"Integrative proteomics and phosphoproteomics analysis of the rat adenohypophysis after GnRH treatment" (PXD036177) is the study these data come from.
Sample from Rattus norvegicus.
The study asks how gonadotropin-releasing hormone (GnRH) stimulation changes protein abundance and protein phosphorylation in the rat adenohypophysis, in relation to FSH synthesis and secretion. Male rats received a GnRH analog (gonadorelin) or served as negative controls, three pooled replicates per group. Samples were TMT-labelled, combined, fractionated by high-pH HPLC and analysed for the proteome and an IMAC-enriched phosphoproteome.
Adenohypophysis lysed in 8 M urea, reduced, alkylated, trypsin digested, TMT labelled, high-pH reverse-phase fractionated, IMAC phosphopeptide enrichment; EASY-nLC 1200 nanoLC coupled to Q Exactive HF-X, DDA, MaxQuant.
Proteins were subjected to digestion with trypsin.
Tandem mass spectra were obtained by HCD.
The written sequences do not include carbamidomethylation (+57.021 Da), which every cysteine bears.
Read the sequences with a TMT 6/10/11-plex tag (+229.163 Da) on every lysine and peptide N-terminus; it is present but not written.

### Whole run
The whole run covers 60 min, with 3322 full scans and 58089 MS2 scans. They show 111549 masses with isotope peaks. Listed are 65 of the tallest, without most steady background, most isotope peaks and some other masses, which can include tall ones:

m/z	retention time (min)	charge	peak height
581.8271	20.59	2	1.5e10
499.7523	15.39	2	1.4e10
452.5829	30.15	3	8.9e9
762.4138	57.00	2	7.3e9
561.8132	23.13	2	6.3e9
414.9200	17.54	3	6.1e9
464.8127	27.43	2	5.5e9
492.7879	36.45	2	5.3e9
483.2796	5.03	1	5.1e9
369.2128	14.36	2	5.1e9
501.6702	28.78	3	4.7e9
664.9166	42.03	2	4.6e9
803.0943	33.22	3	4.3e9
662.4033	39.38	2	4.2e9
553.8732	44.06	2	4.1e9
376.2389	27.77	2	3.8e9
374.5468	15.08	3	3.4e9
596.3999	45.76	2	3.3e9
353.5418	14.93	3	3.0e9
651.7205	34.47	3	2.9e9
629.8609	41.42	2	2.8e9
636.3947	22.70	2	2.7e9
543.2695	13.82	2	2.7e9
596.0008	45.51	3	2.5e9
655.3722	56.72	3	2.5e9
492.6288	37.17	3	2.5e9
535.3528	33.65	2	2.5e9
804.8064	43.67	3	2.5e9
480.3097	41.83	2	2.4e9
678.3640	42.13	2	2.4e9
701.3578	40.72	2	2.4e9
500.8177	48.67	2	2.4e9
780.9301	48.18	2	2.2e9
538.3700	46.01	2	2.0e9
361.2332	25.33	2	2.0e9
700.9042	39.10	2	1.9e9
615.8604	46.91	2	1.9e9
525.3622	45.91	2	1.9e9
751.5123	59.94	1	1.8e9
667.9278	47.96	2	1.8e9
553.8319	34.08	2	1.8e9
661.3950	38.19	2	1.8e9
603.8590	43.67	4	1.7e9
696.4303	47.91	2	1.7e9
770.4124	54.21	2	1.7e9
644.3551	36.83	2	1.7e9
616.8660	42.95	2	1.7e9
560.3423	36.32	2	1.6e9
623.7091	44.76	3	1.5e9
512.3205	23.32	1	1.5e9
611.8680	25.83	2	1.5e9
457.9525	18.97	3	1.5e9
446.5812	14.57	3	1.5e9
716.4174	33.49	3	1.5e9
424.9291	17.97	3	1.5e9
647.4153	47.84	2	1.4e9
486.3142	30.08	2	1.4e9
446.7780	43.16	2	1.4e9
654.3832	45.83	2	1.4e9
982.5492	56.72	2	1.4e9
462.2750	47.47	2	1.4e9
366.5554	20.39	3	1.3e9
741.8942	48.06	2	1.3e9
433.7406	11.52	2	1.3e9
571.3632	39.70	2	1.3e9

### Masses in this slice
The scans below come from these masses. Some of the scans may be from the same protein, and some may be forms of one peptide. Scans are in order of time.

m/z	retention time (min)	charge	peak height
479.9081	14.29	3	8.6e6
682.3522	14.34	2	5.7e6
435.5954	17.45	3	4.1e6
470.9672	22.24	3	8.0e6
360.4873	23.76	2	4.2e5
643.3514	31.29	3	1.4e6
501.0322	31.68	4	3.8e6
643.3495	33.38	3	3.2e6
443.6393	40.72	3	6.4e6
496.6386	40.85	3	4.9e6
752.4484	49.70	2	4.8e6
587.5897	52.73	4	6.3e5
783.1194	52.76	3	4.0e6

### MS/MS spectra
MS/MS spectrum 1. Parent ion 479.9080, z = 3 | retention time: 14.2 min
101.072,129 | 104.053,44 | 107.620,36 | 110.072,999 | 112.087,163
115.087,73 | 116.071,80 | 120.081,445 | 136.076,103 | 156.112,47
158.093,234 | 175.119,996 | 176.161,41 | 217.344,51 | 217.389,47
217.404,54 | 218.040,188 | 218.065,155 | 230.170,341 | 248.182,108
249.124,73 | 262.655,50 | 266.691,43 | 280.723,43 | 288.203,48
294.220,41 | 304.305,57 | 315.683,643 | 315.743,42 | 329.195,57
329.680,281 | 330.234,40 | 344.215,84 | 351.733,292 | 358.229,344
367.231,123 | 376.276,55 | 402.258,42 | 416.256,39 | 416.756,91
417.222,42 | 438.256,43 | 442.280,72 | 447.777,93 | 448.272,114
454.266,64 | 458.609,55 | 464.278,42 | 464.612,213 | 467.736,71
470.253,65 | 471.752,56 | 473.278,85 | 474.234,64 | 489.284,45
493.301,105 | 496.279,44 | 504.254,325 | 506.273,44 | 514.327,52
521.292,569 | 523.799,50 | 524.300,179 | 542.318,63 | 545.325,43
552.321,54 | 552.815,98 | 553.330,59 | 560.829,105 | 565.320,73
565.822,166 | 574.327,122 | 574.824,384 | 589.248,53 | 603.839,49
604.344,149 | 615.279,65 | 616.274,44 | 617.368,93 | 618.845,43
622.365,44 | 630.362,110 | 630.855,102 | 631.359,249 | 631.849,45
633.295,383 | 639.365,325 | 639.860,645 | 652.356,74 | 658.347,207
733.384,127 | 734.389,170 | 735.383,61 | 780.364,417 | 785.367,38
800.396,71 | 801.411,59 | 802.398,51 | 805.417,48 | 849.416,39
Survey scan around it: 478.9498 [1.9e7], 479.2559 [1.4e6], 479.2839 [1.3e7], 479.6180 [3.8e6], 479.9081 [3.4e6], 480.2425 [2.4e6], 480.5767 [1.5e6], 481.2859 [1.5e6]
Assignment: QYHFESNQR (prob. 0.99)
What each peak is:
m/z 101.072: immonium Q
m/z 110.072: immonium H
m/z 112.087: immonium R-NH3
m/z 120.081: immonium F
m/z 136.076: immonium Y
m/z 158.093: y1-NH3+
m/z 175.119: y1+
m/z 230.170: tag ion
m/z 329.680: b3++
m/z 330.234: a1+
m/z 358.229: b1+
m/z 417.222: y3+
m/z 467.736: b5++
m/z 474.234: parent-NH3+++
m/z 493.301: a2+
m/z 504.254: y4+
m/z 521.292: b2+
m/z 615.279: y5-H2O+
m/z 616.274: y5-NH3+
m/z 630.362: a3+
m/z 633.295: y5+
m/z 658.347: b3+
m/z 780.364: y6+
m/z 805.417: b4+

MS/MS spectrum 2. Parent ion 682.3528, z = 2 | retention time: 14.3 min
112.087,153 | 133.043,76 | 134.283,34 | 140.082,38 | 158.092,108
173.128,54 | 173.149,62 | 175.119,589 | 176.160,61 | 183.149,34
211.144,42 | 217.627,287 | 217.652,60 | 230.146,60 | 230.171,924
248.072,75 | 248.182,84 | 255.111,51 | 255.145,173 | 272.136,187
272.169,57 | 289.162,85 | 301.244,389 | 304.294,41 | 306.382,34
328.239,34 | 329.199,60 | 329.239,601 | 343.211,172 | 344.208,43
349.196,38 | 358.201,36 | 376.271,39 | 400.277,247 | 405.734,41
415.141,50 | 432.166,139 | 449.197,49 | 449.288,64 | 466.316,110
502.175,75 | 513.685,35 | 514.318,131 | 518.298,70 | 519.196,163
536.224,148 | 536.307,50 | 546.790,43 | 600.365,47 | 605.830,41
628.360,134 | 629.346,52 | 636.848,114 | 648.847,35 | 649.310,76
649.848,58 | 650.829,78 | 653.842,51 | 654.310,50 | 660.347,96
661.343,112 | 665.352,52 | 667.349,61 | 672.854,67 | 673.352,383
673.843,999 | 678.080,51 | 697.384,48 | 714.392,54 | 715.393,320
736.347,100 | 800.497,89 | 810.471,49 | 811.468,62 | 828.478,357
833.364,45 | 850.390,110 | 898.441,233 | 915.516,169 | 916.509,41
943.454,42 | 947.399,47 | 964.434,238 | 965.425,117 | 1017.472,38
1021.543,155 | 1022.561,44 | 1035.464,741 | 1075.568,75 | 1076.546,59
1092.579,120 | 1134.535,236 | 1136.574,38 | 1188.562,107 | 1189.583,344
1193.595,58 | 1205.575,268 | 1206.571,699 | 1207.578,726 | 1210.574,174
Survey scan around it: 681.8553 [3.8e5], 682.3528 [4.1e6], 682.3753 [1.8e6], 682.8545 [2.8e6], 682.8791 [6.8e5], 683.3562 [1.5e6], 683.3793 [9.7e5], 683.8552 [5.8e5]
Assignment: VANNSISCNR (prob. 0.99)
What each peak is:
m/z 112.087: immonium R-NH3
m/z 133.043: immonium C(cam)
m/z 158.092: y1-NH3+
m/z 175.119: y1+
m/z 230.171: tag ion
m/z 248.072: SC internal
m/z 272.136: y2-NH3+
m/z 289.162: y2+
m/z 301.244: a1+
m/z 329.239: b1+
m/z 400.277: b2+
m/z 432.166: y3-NH3+
m/z 449.197: y3+
m/z 514.318: b3+
m/z 519.196: y4-NH3+
m/z 536.224: y4+
m/z 600.365: a4+
m/z 628.360: b4+
m/z 649.310: y5+
m/z 673.352: parent-H2O++
m/z 673.843: parent-NH3++
m/z 697.384: b5-H2O+
m/z 715.393: b5+
m/z 736.347: y6+
m/z 810.471: b6-H2O+
m/z 828.478: b6+
m/z 833.364: y7-NH3+
m/z 850.390: y7+
m/z 915.516: b7+
m/z 947.399: y8-NH3+
m/z 964.434: y8+
m/z 1035.464: y9+
m/z 1189.583: b9+

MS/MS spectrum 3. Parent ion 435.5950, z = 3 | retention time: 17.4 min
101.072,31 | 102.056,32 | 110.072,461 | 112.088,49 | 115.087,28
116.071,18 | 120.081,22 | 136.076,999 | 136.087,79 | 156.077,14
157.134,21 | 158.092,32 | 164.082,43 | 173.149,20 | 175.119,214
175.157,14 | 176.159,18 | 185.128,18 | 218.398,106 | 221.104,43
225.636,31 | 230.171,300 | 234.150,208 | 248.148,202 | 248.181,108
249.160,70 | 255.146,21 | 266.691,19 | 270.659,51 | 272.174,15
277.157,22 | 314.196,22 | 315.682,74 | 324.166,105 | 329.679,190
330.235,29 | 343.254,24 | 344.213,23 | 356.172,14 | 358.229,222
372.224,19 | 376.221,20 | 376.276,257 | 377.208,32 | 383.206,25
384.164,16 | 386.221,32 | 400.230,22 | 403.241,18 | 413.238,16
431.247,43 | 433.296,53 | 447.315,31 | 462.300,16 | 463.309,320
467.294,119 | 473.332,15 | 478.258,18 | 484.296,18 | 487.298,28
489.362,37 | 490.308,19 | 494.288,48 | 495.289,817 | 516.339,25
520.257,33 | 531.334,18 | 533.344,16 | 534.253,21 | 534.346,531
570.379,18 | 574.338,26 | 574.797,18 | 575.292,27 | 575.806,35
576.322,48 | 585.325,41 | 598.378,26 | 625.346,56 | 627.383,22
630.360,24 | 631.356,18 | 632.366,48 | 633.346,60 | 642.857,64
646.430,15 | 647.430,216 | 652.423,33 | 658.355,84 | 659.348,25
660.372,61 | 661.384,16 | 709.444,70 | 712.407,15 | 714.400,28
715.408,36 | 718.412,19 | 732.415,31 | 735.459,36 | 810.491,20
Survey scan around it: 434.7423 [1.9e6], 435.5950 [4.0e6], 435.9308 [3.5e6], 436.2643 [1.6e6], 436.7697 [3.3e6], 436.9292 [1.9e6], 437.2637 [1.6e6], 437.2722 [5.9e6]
Assignment: QHYLASK (prob. 0.99)
What each peak is:
m/z 101.072: immonium Q
m/z 110.072: immonium H
m/z 136.076: immonium Y
m/z 157.134: LA-CO internal
m/z 185.128: LA internal
m/z 230.171: tag ion
m/z 248.148: b2++
m/z 249.160: YL-CO internal
m/z 277.157: YL internal
m/z 329.679: b3++
m/z 330.235: a1+
m/z 358.229: b1+
m/z 376.276: y1+
m/z 386.221: b4++
m/z 463.309: y2+
m/z 467.294: a2+
m/z 478.258: b2-NH3+
m/z 495.289: b2+
m/z 516.339: y3-H2O+
m/z 534.346: y3+
m/z 630.360: a3+
m/z 647.430: y4+
m/z 658.355: b3+
m/z 810.491: y5+

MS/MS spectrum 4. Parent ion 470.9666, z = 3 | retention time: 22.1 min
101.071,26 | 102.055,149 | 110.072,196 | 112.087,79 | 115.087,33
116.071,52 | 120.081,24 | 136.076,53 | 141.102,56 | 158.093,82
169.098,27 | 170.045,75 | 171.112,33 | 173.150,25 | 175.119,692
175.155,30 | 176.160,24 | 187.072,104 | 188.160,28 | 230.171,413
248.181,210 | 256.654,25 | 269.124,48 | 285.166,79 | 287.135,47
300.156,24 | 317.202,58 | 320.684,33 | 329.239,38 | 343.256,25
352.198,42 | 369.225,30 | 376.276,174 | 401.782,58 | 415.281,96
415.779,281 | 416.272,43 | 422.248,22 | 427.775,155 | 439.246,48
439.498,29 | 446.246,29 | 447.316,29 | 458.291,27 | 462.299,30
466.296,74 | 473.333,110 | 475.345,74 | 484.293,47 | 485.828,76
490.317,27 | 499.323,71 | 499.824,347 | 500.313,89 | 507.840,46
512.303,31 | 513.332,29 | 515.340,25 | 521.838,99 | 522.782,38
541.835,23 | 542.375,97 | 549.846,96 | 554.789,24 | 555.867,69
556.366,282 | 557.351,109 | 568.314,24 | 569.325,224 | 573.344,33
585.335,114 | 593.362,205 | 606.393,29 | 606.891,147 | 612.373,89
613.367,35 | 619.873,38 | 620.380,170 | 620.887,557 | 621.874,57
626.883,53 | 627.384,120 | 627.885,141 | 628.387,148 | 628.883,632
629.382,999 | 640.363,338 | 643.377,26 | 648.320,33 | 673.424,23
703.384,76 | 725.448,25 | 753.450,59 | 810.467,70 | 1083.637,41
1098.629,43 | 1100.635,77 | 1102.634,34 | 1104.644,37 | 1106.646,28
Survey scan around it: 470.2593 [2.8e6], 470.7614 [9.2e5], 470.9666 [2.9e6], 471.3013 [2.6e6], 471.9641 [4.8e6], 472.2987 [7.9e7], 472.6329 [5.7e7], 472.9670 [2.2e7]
Assignment: VLDQKPPR (prob. 0.80)
What each peak is:
m/z 101.071: immonium Q
m/z 112.087: immonium R-NH3
m/z 158.093: y1-NH3+
m/z 175.119: y1+
m/z 230.171: tag ion
m/z 329.239: b1+
m/z 352.198: y3-NH3+
m/z 369.225: y3+
m/z 427.775: y5++
m/z 521.838: b5++
m/z 541.835: y7++
m/z 557.351: b3+

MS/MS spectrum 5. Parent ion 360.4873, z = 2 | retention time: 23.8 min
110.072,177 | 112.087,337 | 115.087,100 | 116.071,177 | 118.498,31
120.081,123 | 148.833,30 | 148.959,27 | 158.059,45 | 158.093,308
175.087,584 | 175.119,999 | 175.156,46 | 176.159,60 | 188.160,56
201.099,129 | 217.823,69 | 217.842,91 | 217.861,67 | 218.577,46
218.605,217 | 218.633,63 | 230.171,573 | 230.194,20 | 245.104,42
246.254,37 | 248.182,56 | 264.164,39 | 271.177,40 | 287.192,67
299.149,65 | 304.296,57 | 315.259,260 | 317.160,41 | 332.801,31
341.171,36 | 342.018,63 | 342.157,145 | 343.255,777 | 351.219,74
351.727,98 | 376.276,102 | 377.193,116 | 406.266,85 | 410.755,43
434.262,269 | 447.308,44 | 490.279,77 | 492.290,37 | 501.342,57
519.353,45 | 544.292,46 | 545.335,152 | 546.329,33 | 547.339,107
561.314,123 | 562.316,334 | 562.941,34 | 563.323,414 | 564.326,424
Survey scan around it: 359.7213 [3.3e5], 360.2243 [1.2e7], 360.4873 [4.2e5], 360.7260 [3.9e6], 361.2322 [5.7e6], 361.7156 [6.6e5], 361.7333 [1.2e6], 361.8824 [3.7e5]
Assignment: unknown

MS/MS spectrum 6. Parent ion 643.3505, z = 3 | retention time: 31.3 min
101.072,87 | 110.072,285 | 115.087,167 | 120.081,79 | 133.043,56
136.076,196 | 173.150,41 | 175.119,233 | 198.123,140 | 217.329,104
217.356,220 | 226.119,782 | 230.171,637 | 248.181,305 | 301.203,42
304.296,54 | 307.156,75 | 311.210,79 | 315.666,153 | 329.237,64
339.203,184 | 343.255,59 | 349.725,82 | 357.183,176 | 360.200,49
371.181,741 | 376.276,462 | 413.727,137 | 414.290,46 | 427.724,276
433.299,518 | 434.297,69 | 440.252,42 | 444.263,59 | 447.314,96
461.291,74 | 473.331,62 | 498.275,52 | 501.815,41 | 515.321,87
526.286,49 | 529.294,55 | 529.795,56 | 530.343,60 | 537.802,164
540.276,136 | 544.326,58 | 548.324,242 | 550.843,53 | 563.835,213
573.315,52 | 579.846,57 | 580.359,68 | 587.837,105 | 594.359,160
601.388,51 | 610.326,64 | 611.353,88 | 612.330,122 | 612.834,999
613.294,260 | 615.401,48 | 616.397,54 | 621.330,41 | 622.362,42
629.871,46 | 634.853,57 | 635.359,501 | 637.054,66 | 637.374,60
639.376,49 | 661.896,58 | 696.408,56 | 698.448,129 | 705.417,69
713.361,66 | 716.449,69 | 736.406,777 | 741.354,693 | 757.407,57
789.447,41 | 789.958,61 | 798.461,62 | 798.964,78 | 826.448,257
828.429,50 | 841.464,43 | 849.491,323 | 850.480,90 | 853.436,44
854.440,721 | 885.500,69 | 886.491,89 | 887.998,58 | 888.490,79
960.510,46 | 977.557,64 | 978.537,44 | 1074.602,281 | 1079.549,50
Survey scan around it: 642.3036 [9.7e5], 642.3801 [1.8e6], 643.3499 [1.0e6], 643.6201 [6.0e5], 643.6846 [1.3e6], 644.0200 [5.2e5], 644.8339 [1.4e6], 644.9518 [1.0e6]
Assignment: MHN(deam)QIPQITSDGK (prob. 0.98)
What each peak is:
m/z 101.072: immonium Q
m/z 110.072: immonium H
m/z 198.123: PQ-CO internal
m/z 226.119: PQ internal
m/z 230.171: tag ion
m/z 307.156: b3++
m/z 339.203: QIP internal
m/z 371.181: b4++
m/z 376.276: y1+
m/z 427.724: b5++
m/z 433.299: y2+
m/z 440.252: PQIT internal
m/z 498.275: b2+
m/z 529.294: y8-NH3++
m/z 529.795: y8-NH3++ 13C
m/z 537.802: y8++
m/z 540.276: b7++
m/z 548.324: y3+
m/z 613.294: b3+
m/z 635.359: y4+
m/z 713.361: a4+
m/z 736.406: y5+
m/z 741.354: b4+
m/z 826.448: a5+
m/z 849.491: y6+
m/z 854.440: b5+
m/z 960.510: y7-NH3+
m/z 977.557: y7+
m/z 1074.602: y8+
m/z 1079.549: b7+

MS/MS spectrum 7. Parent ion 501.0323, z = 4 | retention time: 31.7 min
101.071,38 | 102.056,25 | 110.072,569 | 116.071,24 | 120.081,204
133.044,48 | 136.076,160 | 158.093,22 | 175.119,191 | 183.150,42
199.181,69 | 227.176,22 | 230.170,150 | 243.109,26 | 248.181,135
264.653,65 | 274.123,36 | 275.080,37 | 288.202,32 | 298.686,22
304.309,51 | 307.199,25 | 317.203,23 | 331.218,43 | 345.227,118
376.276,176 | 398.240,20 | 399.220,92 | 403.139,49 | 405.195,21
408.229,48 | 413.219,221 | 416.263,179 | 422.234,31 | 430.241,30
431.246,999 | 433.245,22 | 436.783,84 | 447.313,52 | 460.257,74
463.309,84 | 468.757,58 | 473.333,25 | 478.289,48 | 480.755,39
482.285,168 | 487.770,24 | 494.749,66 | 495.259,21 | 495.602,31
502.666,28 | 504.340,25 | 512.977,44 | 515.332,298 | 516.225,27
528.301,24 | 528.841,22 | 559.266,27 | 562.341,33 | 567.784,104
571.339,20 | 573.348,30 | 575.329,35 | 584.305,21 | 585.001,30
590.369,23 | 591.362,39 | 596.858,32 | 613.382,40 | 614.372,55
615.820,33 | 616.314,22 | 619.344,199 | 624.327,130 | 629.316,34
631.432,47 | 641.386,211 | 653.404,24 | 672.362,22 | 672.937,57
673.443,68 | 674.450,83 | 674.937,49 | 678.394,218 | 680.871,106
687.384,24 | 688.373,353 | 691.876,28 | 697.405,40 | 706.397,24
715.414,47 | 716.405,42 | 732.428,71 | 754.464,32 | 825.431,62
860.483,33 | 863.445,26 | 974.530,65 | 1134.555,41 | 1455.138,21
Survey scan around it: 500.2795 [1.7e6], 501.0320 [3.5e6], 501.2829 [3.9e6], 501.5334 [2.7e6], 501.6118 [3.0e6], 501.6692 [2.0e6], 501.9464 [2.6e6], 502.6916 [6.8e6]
Assignment: SNPLILCNQIHHGLR (prob. 0.99)
What each peak is:
m/z 101.071: immonium Q
m/z 110.072: immonium H
m/z 133.044: immonium C(cam)
m/z 158.093: y1-NH3+
m/z 175.119: y1+
m/z 199.181: LI-CO internal
m/z 227.176: LI internal
m/z 230.170: tag ion
m/z 243.109: NQ internal
m/z 274.123: LC internal
m/z 275.080: CN internal
m/z 288.202: y2+
m/z 317.203: b1+
m/z 345.227: y3+
m/z 403.139: CNQ internal
m/z 422.234: y7-NH3++
m/z 431.246: b2+
m/z 482.285: y4+
m/z 487.770: y8++
m/z 516.225: LCNQ internal
m/z 528.301: b3+
m/z 559.266: y9-NH3++
m/z 567.784: y9++
m/z 615.820: y10-NH3++
m/z 619.344: y5+
m/z 624.327: y10++
m/z 641.386: b4+
m/z 672.362: y11-NH3++
m/z 680.871: y11++
m/z 732.428: y6+
m/z 754.464: b5+
m/z 860.483: y7+
m/z 974.530: y8+
m/z 1134.555: y9+

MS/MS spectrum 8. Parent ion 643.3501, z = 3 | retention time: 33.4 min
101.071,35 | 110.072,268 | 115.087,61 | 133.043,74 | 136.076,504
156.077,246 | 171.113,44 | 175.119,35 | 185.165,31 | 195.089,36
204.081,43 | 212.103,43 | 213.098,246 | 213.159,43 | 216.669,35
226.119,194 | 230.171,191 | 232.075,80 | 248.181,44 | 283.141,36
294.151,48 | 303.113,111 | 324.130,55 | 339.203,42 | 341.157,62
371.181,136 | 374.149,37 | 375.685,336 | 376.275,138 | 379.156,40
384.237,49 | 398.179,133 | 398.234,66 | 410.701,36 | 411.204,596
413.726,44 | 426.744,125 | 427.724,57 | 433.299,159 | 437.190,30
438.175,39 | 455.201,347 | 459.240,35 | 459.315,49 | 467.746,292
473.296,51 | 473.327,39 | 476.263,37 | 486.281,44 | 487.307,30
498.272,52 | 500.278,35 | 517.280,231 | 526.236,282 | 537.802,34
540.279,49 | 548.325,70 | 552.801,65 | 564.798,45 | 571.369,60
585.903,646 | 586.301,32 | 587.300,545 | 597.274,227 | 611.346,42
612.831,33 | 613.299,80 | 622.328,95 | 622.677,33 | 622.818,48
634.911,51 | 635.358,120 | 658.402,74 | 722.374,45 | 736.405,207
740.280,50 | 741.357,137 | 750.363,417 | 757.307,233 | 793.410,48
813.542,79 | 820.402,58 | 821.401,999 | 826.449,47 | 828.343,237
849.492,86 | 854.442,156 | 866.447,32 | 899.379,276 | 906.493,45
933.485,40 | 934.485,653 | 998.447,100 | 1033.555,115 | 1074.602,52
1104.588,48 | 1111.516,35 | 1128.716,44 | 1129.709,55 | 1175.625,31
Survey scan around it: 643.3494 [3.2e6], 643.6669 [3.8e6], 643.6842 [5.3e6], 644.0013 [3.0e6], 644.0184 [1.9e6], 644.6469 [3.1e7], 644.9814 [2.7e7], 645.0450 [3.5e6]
Same precursor as scan 6, but 2 min later. Shared peaks include scan 6's y1+, y2+, y3+, y4+, y5+, y6+, y8+ and y8++.
Assignment: MHN(deam)QIPQITSDGK (prob. 0.90)
What each peak is:
m/z 101.071: immonium Q
m/z 110.072: immonium H
m/z 230.171: tag ion
m/z 371.181: b4++
m/z 376.275: y1+
m/z 427.724: b5++
m/z 433.299: y2+
m/z 498.272: b2+
m/z 537.802: y8++
m/z 540.279: b7++
m/z 548.325: y3+
m/z 613.299: b3+
m/z 635.358: y4+
m/z 736.405: y5+
m/z 741.357: b4+
m/z 826.449: a5+
m/z 849.492: y6+
m/z 854.442: b5+
m/z 933.485: b6-H2O+
m/z 1074.602: y8+

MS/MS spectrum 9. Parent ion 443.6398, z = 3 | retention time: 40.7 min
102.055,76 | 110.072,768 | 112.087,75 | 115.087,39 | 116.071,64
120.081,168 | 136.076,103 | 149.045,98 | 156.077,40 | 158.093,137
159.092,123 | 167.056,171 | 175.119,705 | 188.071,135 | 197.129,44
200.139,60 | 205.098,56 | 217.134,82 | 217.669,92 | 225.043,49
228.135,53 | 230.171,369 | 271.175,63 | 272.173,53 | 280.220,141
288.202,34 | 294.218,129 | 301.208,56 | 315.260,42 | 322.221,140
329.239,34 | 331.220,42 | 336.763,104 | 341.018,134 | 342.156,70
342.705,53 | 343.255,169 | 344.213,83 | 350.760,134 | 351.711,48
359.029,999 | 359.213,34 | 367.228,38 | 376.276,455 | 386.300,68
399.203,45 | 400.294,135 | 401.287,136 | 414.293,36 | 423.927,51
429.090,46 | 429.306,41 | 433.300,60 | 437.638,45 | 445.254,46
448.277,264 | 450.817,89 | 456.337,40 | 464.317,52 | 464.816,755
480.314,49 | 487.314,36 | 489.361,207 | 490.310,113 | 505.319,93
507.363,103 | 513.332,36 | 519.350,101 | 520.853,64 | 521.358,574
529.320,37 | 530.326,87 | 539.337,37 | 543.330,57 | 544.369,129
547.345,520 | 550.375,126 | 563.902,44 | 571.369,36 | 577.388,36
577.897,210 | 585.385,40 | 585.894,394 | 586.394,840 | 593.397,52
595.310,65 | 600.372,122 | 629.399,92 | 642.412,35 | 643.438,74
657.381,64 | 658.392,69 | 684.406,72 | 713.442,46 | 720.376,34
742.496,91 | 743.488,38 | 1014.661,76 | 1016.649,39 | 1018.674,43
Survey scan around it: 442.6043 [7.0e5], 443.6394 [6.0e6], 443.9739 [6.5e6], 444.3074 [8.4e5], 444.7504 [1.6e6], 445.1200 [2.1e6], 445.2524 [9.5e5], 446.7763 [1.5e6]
Assignment: KLVEILR (prob. 0.45); KLVELLR (prob. 0.45); KLVELIR (prob. 0.10)
What each peak is (best match):
m/z 102.055: immonium E
m/z 112.087: immonium R-NH3
m/z 158.093: y1-NH3+
m/z 175.119: y1+
m/z 230.171: tag ion
m/z 271.175: y2-NH3+
m/z 288.202: y2+
m/z 294.218: b1++
m/z 350.760: b2++
m/z 400.294: b3++
m/z 401.287: y3+
m/z 437.638: parent-H2O+++
m/z 464.816: b4++
m/z 521.358: b5++
m/z 530.326: y4+
m/z 577.897: b6++
m/z 629.399: y5+

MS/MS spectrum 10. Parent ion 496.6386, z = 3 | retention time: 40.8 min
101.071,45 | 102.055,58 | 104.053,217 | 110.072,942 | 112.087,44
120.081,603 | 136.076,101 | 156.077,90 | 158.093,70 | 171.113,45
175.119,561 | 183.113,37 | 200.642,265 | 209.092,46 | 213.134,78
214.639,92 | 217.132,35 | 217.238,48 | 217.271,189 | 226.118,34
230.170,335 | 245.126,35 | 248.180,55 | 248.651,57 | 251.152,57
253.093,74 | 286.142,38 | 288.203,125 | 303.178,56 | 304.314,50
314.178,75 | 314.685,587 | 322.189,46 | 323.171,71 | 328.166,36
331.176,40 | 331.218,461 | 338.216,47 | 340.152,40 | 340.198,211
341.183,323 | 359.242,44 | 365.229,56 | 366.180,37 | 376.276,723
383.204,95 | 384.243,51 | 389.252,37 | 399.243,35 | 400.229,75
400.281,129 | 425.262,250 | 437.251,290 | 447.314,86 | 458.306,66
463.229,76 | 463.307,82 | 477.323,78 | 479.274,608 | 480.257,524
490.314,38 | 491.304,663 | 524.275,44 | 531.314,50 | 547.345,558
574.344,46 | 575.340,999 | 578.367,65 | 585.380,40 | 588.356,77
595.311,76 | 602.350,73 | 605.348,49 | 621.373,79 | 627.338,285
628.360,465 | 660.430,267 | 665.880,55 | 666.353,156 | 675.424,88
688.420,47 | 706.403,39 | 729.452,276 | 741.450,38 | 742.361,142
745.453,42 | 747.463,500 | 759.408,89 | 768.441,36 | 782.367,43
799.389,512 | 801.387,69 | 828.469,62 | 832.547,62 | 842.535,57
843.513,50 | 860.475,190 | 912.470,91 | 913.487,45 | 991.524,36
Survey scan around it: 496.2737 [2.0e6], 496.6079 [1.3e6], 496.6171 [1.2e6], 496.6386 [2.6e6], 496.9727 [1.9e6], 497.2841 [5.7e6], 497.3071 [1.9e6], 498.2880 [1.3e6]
Assignment: GLFISIHDK (prob. 0.99)
What each peak is:
m/z 110.072: immonium H
m/z 120.081: immonium F
m/z 230.170: tag ion
m/z 314.685: y3++
m/z 366.180: IHD internal
m/z 376.276: y1+
m/z 400.281: b2+
m/z 491.304: y2+
m/z 547.345: b3+
m/z 628.360: y3+
m/z 660.430: b4+
m/z 729.452: b5-H2O+
m/z 741.450: y4+
m/z 747.463: b5+
m/z 828.469: y5+
m/z 842.535: b6-H2O+
Probable second peptide in the scan: TPFLGDMAHIR, charge 3, m/z 496.27; its peaks: y1+ 175.119, y2+ 288.203, y3+ 425.262, b3+ 575.340, y5+ 627.338, b4+ 688.420, y7+ 799.389, b6+ 860.475, y8+ 912.470

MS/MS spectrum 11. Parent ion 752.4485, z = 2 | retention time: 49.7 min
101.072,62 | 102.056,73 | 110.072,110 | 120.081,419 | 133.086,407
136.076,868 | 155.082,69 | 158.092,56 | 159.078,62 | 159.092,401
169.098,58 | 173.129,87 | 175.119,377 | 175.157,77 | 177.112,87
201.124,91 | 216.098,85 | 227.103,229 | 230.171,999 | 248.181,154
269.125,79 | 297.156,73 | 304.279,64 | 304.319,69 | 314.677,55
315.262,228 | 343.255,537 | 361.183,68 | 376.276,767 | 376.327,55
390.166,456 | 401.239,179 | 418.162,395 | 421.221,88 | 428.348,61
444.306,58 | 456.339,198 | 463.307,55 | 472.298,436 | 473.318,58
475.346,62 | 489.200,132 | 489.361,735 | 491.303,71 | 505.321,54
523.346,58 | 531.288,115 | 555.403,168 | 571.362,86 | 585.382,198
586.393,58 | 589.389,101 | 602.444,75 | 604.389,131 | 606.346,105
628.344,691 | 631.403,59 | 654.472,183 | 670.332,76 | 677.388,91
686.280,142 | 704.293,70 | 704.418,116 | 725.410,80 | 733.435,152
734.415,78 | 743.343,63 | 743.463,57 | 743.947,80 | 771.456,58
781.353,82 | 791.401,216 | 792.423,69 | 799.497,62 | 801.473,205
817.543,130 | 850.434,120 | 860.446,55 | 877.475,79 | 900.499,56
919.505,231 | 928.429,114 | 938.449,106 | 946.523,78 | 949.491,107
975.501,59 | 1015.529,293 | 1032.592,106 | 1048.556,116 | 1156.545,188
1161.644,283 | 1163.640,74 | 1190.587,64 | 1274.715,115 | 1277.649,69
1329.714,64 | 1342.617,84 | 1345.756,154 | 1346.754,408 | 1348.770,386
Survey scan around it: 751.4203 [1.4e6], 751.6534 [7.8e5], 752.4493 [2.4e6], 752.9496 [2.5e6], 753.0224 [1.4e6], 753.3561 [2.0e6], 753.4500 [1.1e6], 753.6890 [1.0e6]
Assignment: LEIWEDLK (prob. 0.99)
What each peak is:
m/z 102.056: immonium E
m/z 159.092: immonium W
m/z 230.171: tag ion
m/z 315.262: a1+
m/z 343.255: b1+
m/z 376.276: y1+
m/z 444.306: a2+
m/z 472.298: b2+
m/z 489.361: y2+
m/z 585.382: b3+
m/z 604.389: y3+
m/z 733.435: y4+
m/z 743.463: a4+
m/z 771.456: b4+
m/z 900.499: b5+
m/z 919.505: y5+
m/z 1015.529: b6+
m/z 1032.592: y6+
m/z 1161.644: y7+

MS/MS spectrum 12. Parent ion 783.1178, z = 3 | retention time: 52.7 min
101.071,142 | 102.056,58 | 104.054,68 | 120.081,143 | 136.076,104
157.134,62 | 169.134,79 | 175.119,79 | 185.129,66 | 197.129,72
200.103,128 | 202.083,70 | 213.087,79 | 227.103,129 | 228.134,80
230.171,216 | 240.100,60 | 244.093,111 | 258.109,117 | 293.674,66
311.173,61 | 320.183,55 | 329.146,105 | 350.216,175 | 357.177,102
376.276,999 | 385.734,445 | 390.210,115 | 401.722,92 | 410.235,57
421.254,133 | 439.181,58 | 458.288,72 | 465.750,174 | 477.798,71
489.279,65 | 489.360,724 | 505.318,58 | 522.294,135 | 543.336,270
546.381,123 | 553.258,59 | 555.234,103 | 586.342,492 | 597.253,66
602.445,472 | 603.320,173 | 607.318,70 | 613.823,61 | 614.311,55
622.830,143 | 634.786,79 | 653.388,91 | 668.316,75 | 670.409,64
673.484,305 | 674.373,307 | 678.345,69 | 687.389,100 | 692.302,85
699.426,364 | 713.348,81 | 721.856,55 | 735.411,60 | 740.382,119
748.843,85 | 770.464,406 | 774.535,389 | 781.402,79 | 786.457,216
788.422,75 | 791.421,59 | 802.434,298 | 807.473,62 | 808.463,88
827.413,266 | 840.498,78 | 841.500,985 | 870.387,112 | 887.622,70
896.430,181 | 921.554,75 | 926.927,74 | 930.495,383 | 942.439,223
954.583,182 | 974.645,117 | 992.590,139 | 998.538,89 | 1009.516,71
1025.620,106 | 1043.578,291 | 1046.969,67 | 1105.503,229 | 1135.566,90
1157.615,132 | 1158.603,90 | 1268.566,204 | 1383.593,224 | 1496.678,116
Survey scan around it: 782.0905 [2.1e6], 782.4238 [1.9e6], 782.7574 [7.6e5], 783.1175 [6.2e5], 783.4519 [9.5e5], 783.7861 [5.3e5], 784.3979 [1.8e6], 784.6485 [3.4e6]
Assignment: EALMQQLNSESLTALLK (prob. 0.99)
What each peak is:
m/z 101.071: immonium Q
m/z 102.056: immonium E
m/z 104.054: immonium M
m/z 230.171: tag ion
m/z 376.276: y1+
m/z 489.360: y2+
m/z 543.336: b3+
m/z 602.445: y3+
m/z 673.484: y4+
m/z 674.373: b4+
m/z 774.535: y5+
m/z 802.434: b5+
m/z 887.622: y6+
m/z 930.495: b6+
m/z 974.645: y7+
m/z 1043.578: b7+
m/z 1157.615: b8+

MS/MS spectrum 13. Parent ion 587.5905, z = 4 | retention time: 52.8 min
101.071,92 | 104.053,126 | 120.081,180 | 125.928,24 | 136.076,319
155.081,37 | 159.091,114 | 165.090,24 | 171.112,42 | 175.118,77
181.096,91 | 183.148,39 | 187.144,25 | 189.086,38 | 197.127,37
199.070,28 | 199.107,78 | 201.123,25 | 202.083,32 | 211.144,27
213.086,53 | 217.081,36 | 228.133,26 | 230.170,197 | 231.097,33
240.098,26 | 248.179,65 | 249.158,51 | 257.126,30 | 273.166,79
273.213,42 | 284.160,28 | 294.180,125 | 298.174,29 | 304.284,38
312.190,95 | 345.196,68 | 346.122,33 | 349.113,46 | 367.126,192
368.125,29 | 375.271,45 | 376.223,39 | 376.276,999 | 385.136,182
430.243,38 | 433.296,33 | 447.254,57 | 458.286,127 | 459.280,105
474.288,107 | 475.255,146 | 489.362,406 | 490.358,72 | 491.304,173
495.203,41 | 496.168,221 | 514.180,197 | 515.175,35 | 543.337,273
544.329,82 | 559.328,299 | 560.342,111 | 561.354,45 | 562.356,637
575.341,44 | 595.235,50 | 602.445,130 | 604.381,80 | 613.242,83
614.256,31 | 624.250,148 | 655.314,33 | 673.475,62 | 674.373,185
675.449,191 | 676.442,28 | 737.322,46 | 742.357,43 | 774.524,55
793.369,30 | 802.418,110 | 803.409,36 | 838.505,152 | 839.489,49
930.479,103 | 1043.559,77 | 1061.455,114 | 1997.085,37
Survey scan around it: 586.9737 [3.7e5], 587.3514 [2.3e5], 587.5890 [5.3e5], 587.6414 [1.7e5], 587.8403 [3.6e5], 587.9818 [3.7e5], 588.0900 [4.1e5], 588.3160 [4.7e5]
The same neutral mass as scan 12, at another charge and at about the same time. The peaks in common include scan 12's b5+, b6+, b7+, y1+, y2+, y3+, y4+ and y5+.
Assignment: EALMQQLNSESLTALLK (prob. 0.99)
What each peak is:
m/z 101.071: immonium Q
m/z 104.053: immonium M
m/z 230.170: tag ion
m/z 376.276: y1+
m/z 430.243: b2+
m/z 489.362: y2+
m/z 543.337: b3+
m/z 602.445: y3+
m/z 673.475: y4+
m/z 674.373: b4+
m/z 774.524: y5+
m/z 802.418: b5+
m/z 930.479: b6+
m/z 1043.559: b7+

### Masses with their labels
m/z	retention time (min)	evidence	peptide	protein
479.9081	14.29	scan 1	QYHFESNQR	Pex3
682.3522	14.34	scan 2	VANNSISCNR	Fbxo10
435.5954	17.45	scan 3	QHYLASK	Fbxo10
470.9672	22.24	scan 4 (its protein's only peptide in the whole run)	VLDQKPPR (uncertain)	Map9, if the peptide is right (rests on one peptide)
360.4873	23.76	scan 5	unknown	-
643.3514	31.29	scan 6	MHN(deam)QIPQITSDGK	Ddx1
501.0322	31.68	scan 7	SNPLILCNQIHHGLR	Fbxo10
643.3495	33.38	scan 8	MHN(deam)QIPQITSDGK	Ddx1
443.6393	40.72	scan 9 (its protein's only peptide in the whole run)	KLVEILR (I or L uncertain)	Ddx4 (or a close relative) (rests on one peptide)
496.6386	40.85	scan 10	GLFISIHDK	Me1
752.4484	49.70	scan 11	LEIWEDLK	Pex3
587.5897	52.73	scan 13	EALMQQLNSESLTALLK	Pex3
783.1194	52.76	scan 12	EALMQQLNSESLTALLK	Pex3

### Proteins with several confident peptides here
- Scans 1, 11, 12 and 13: 3 peptides of Peroxisomal biogenesis factor 3 (Pex3, Q9JJK4). These scans cover residues 55-63, 78-94 and 101-108 of its 372 residues.
- Scans 2, 3 and 7: 3 peptides of F-box protein 10 (Fbxo10, A0ABK0LMG6). These scans cover residues 109-115, 546-560 and 797-806 of its 982 residues.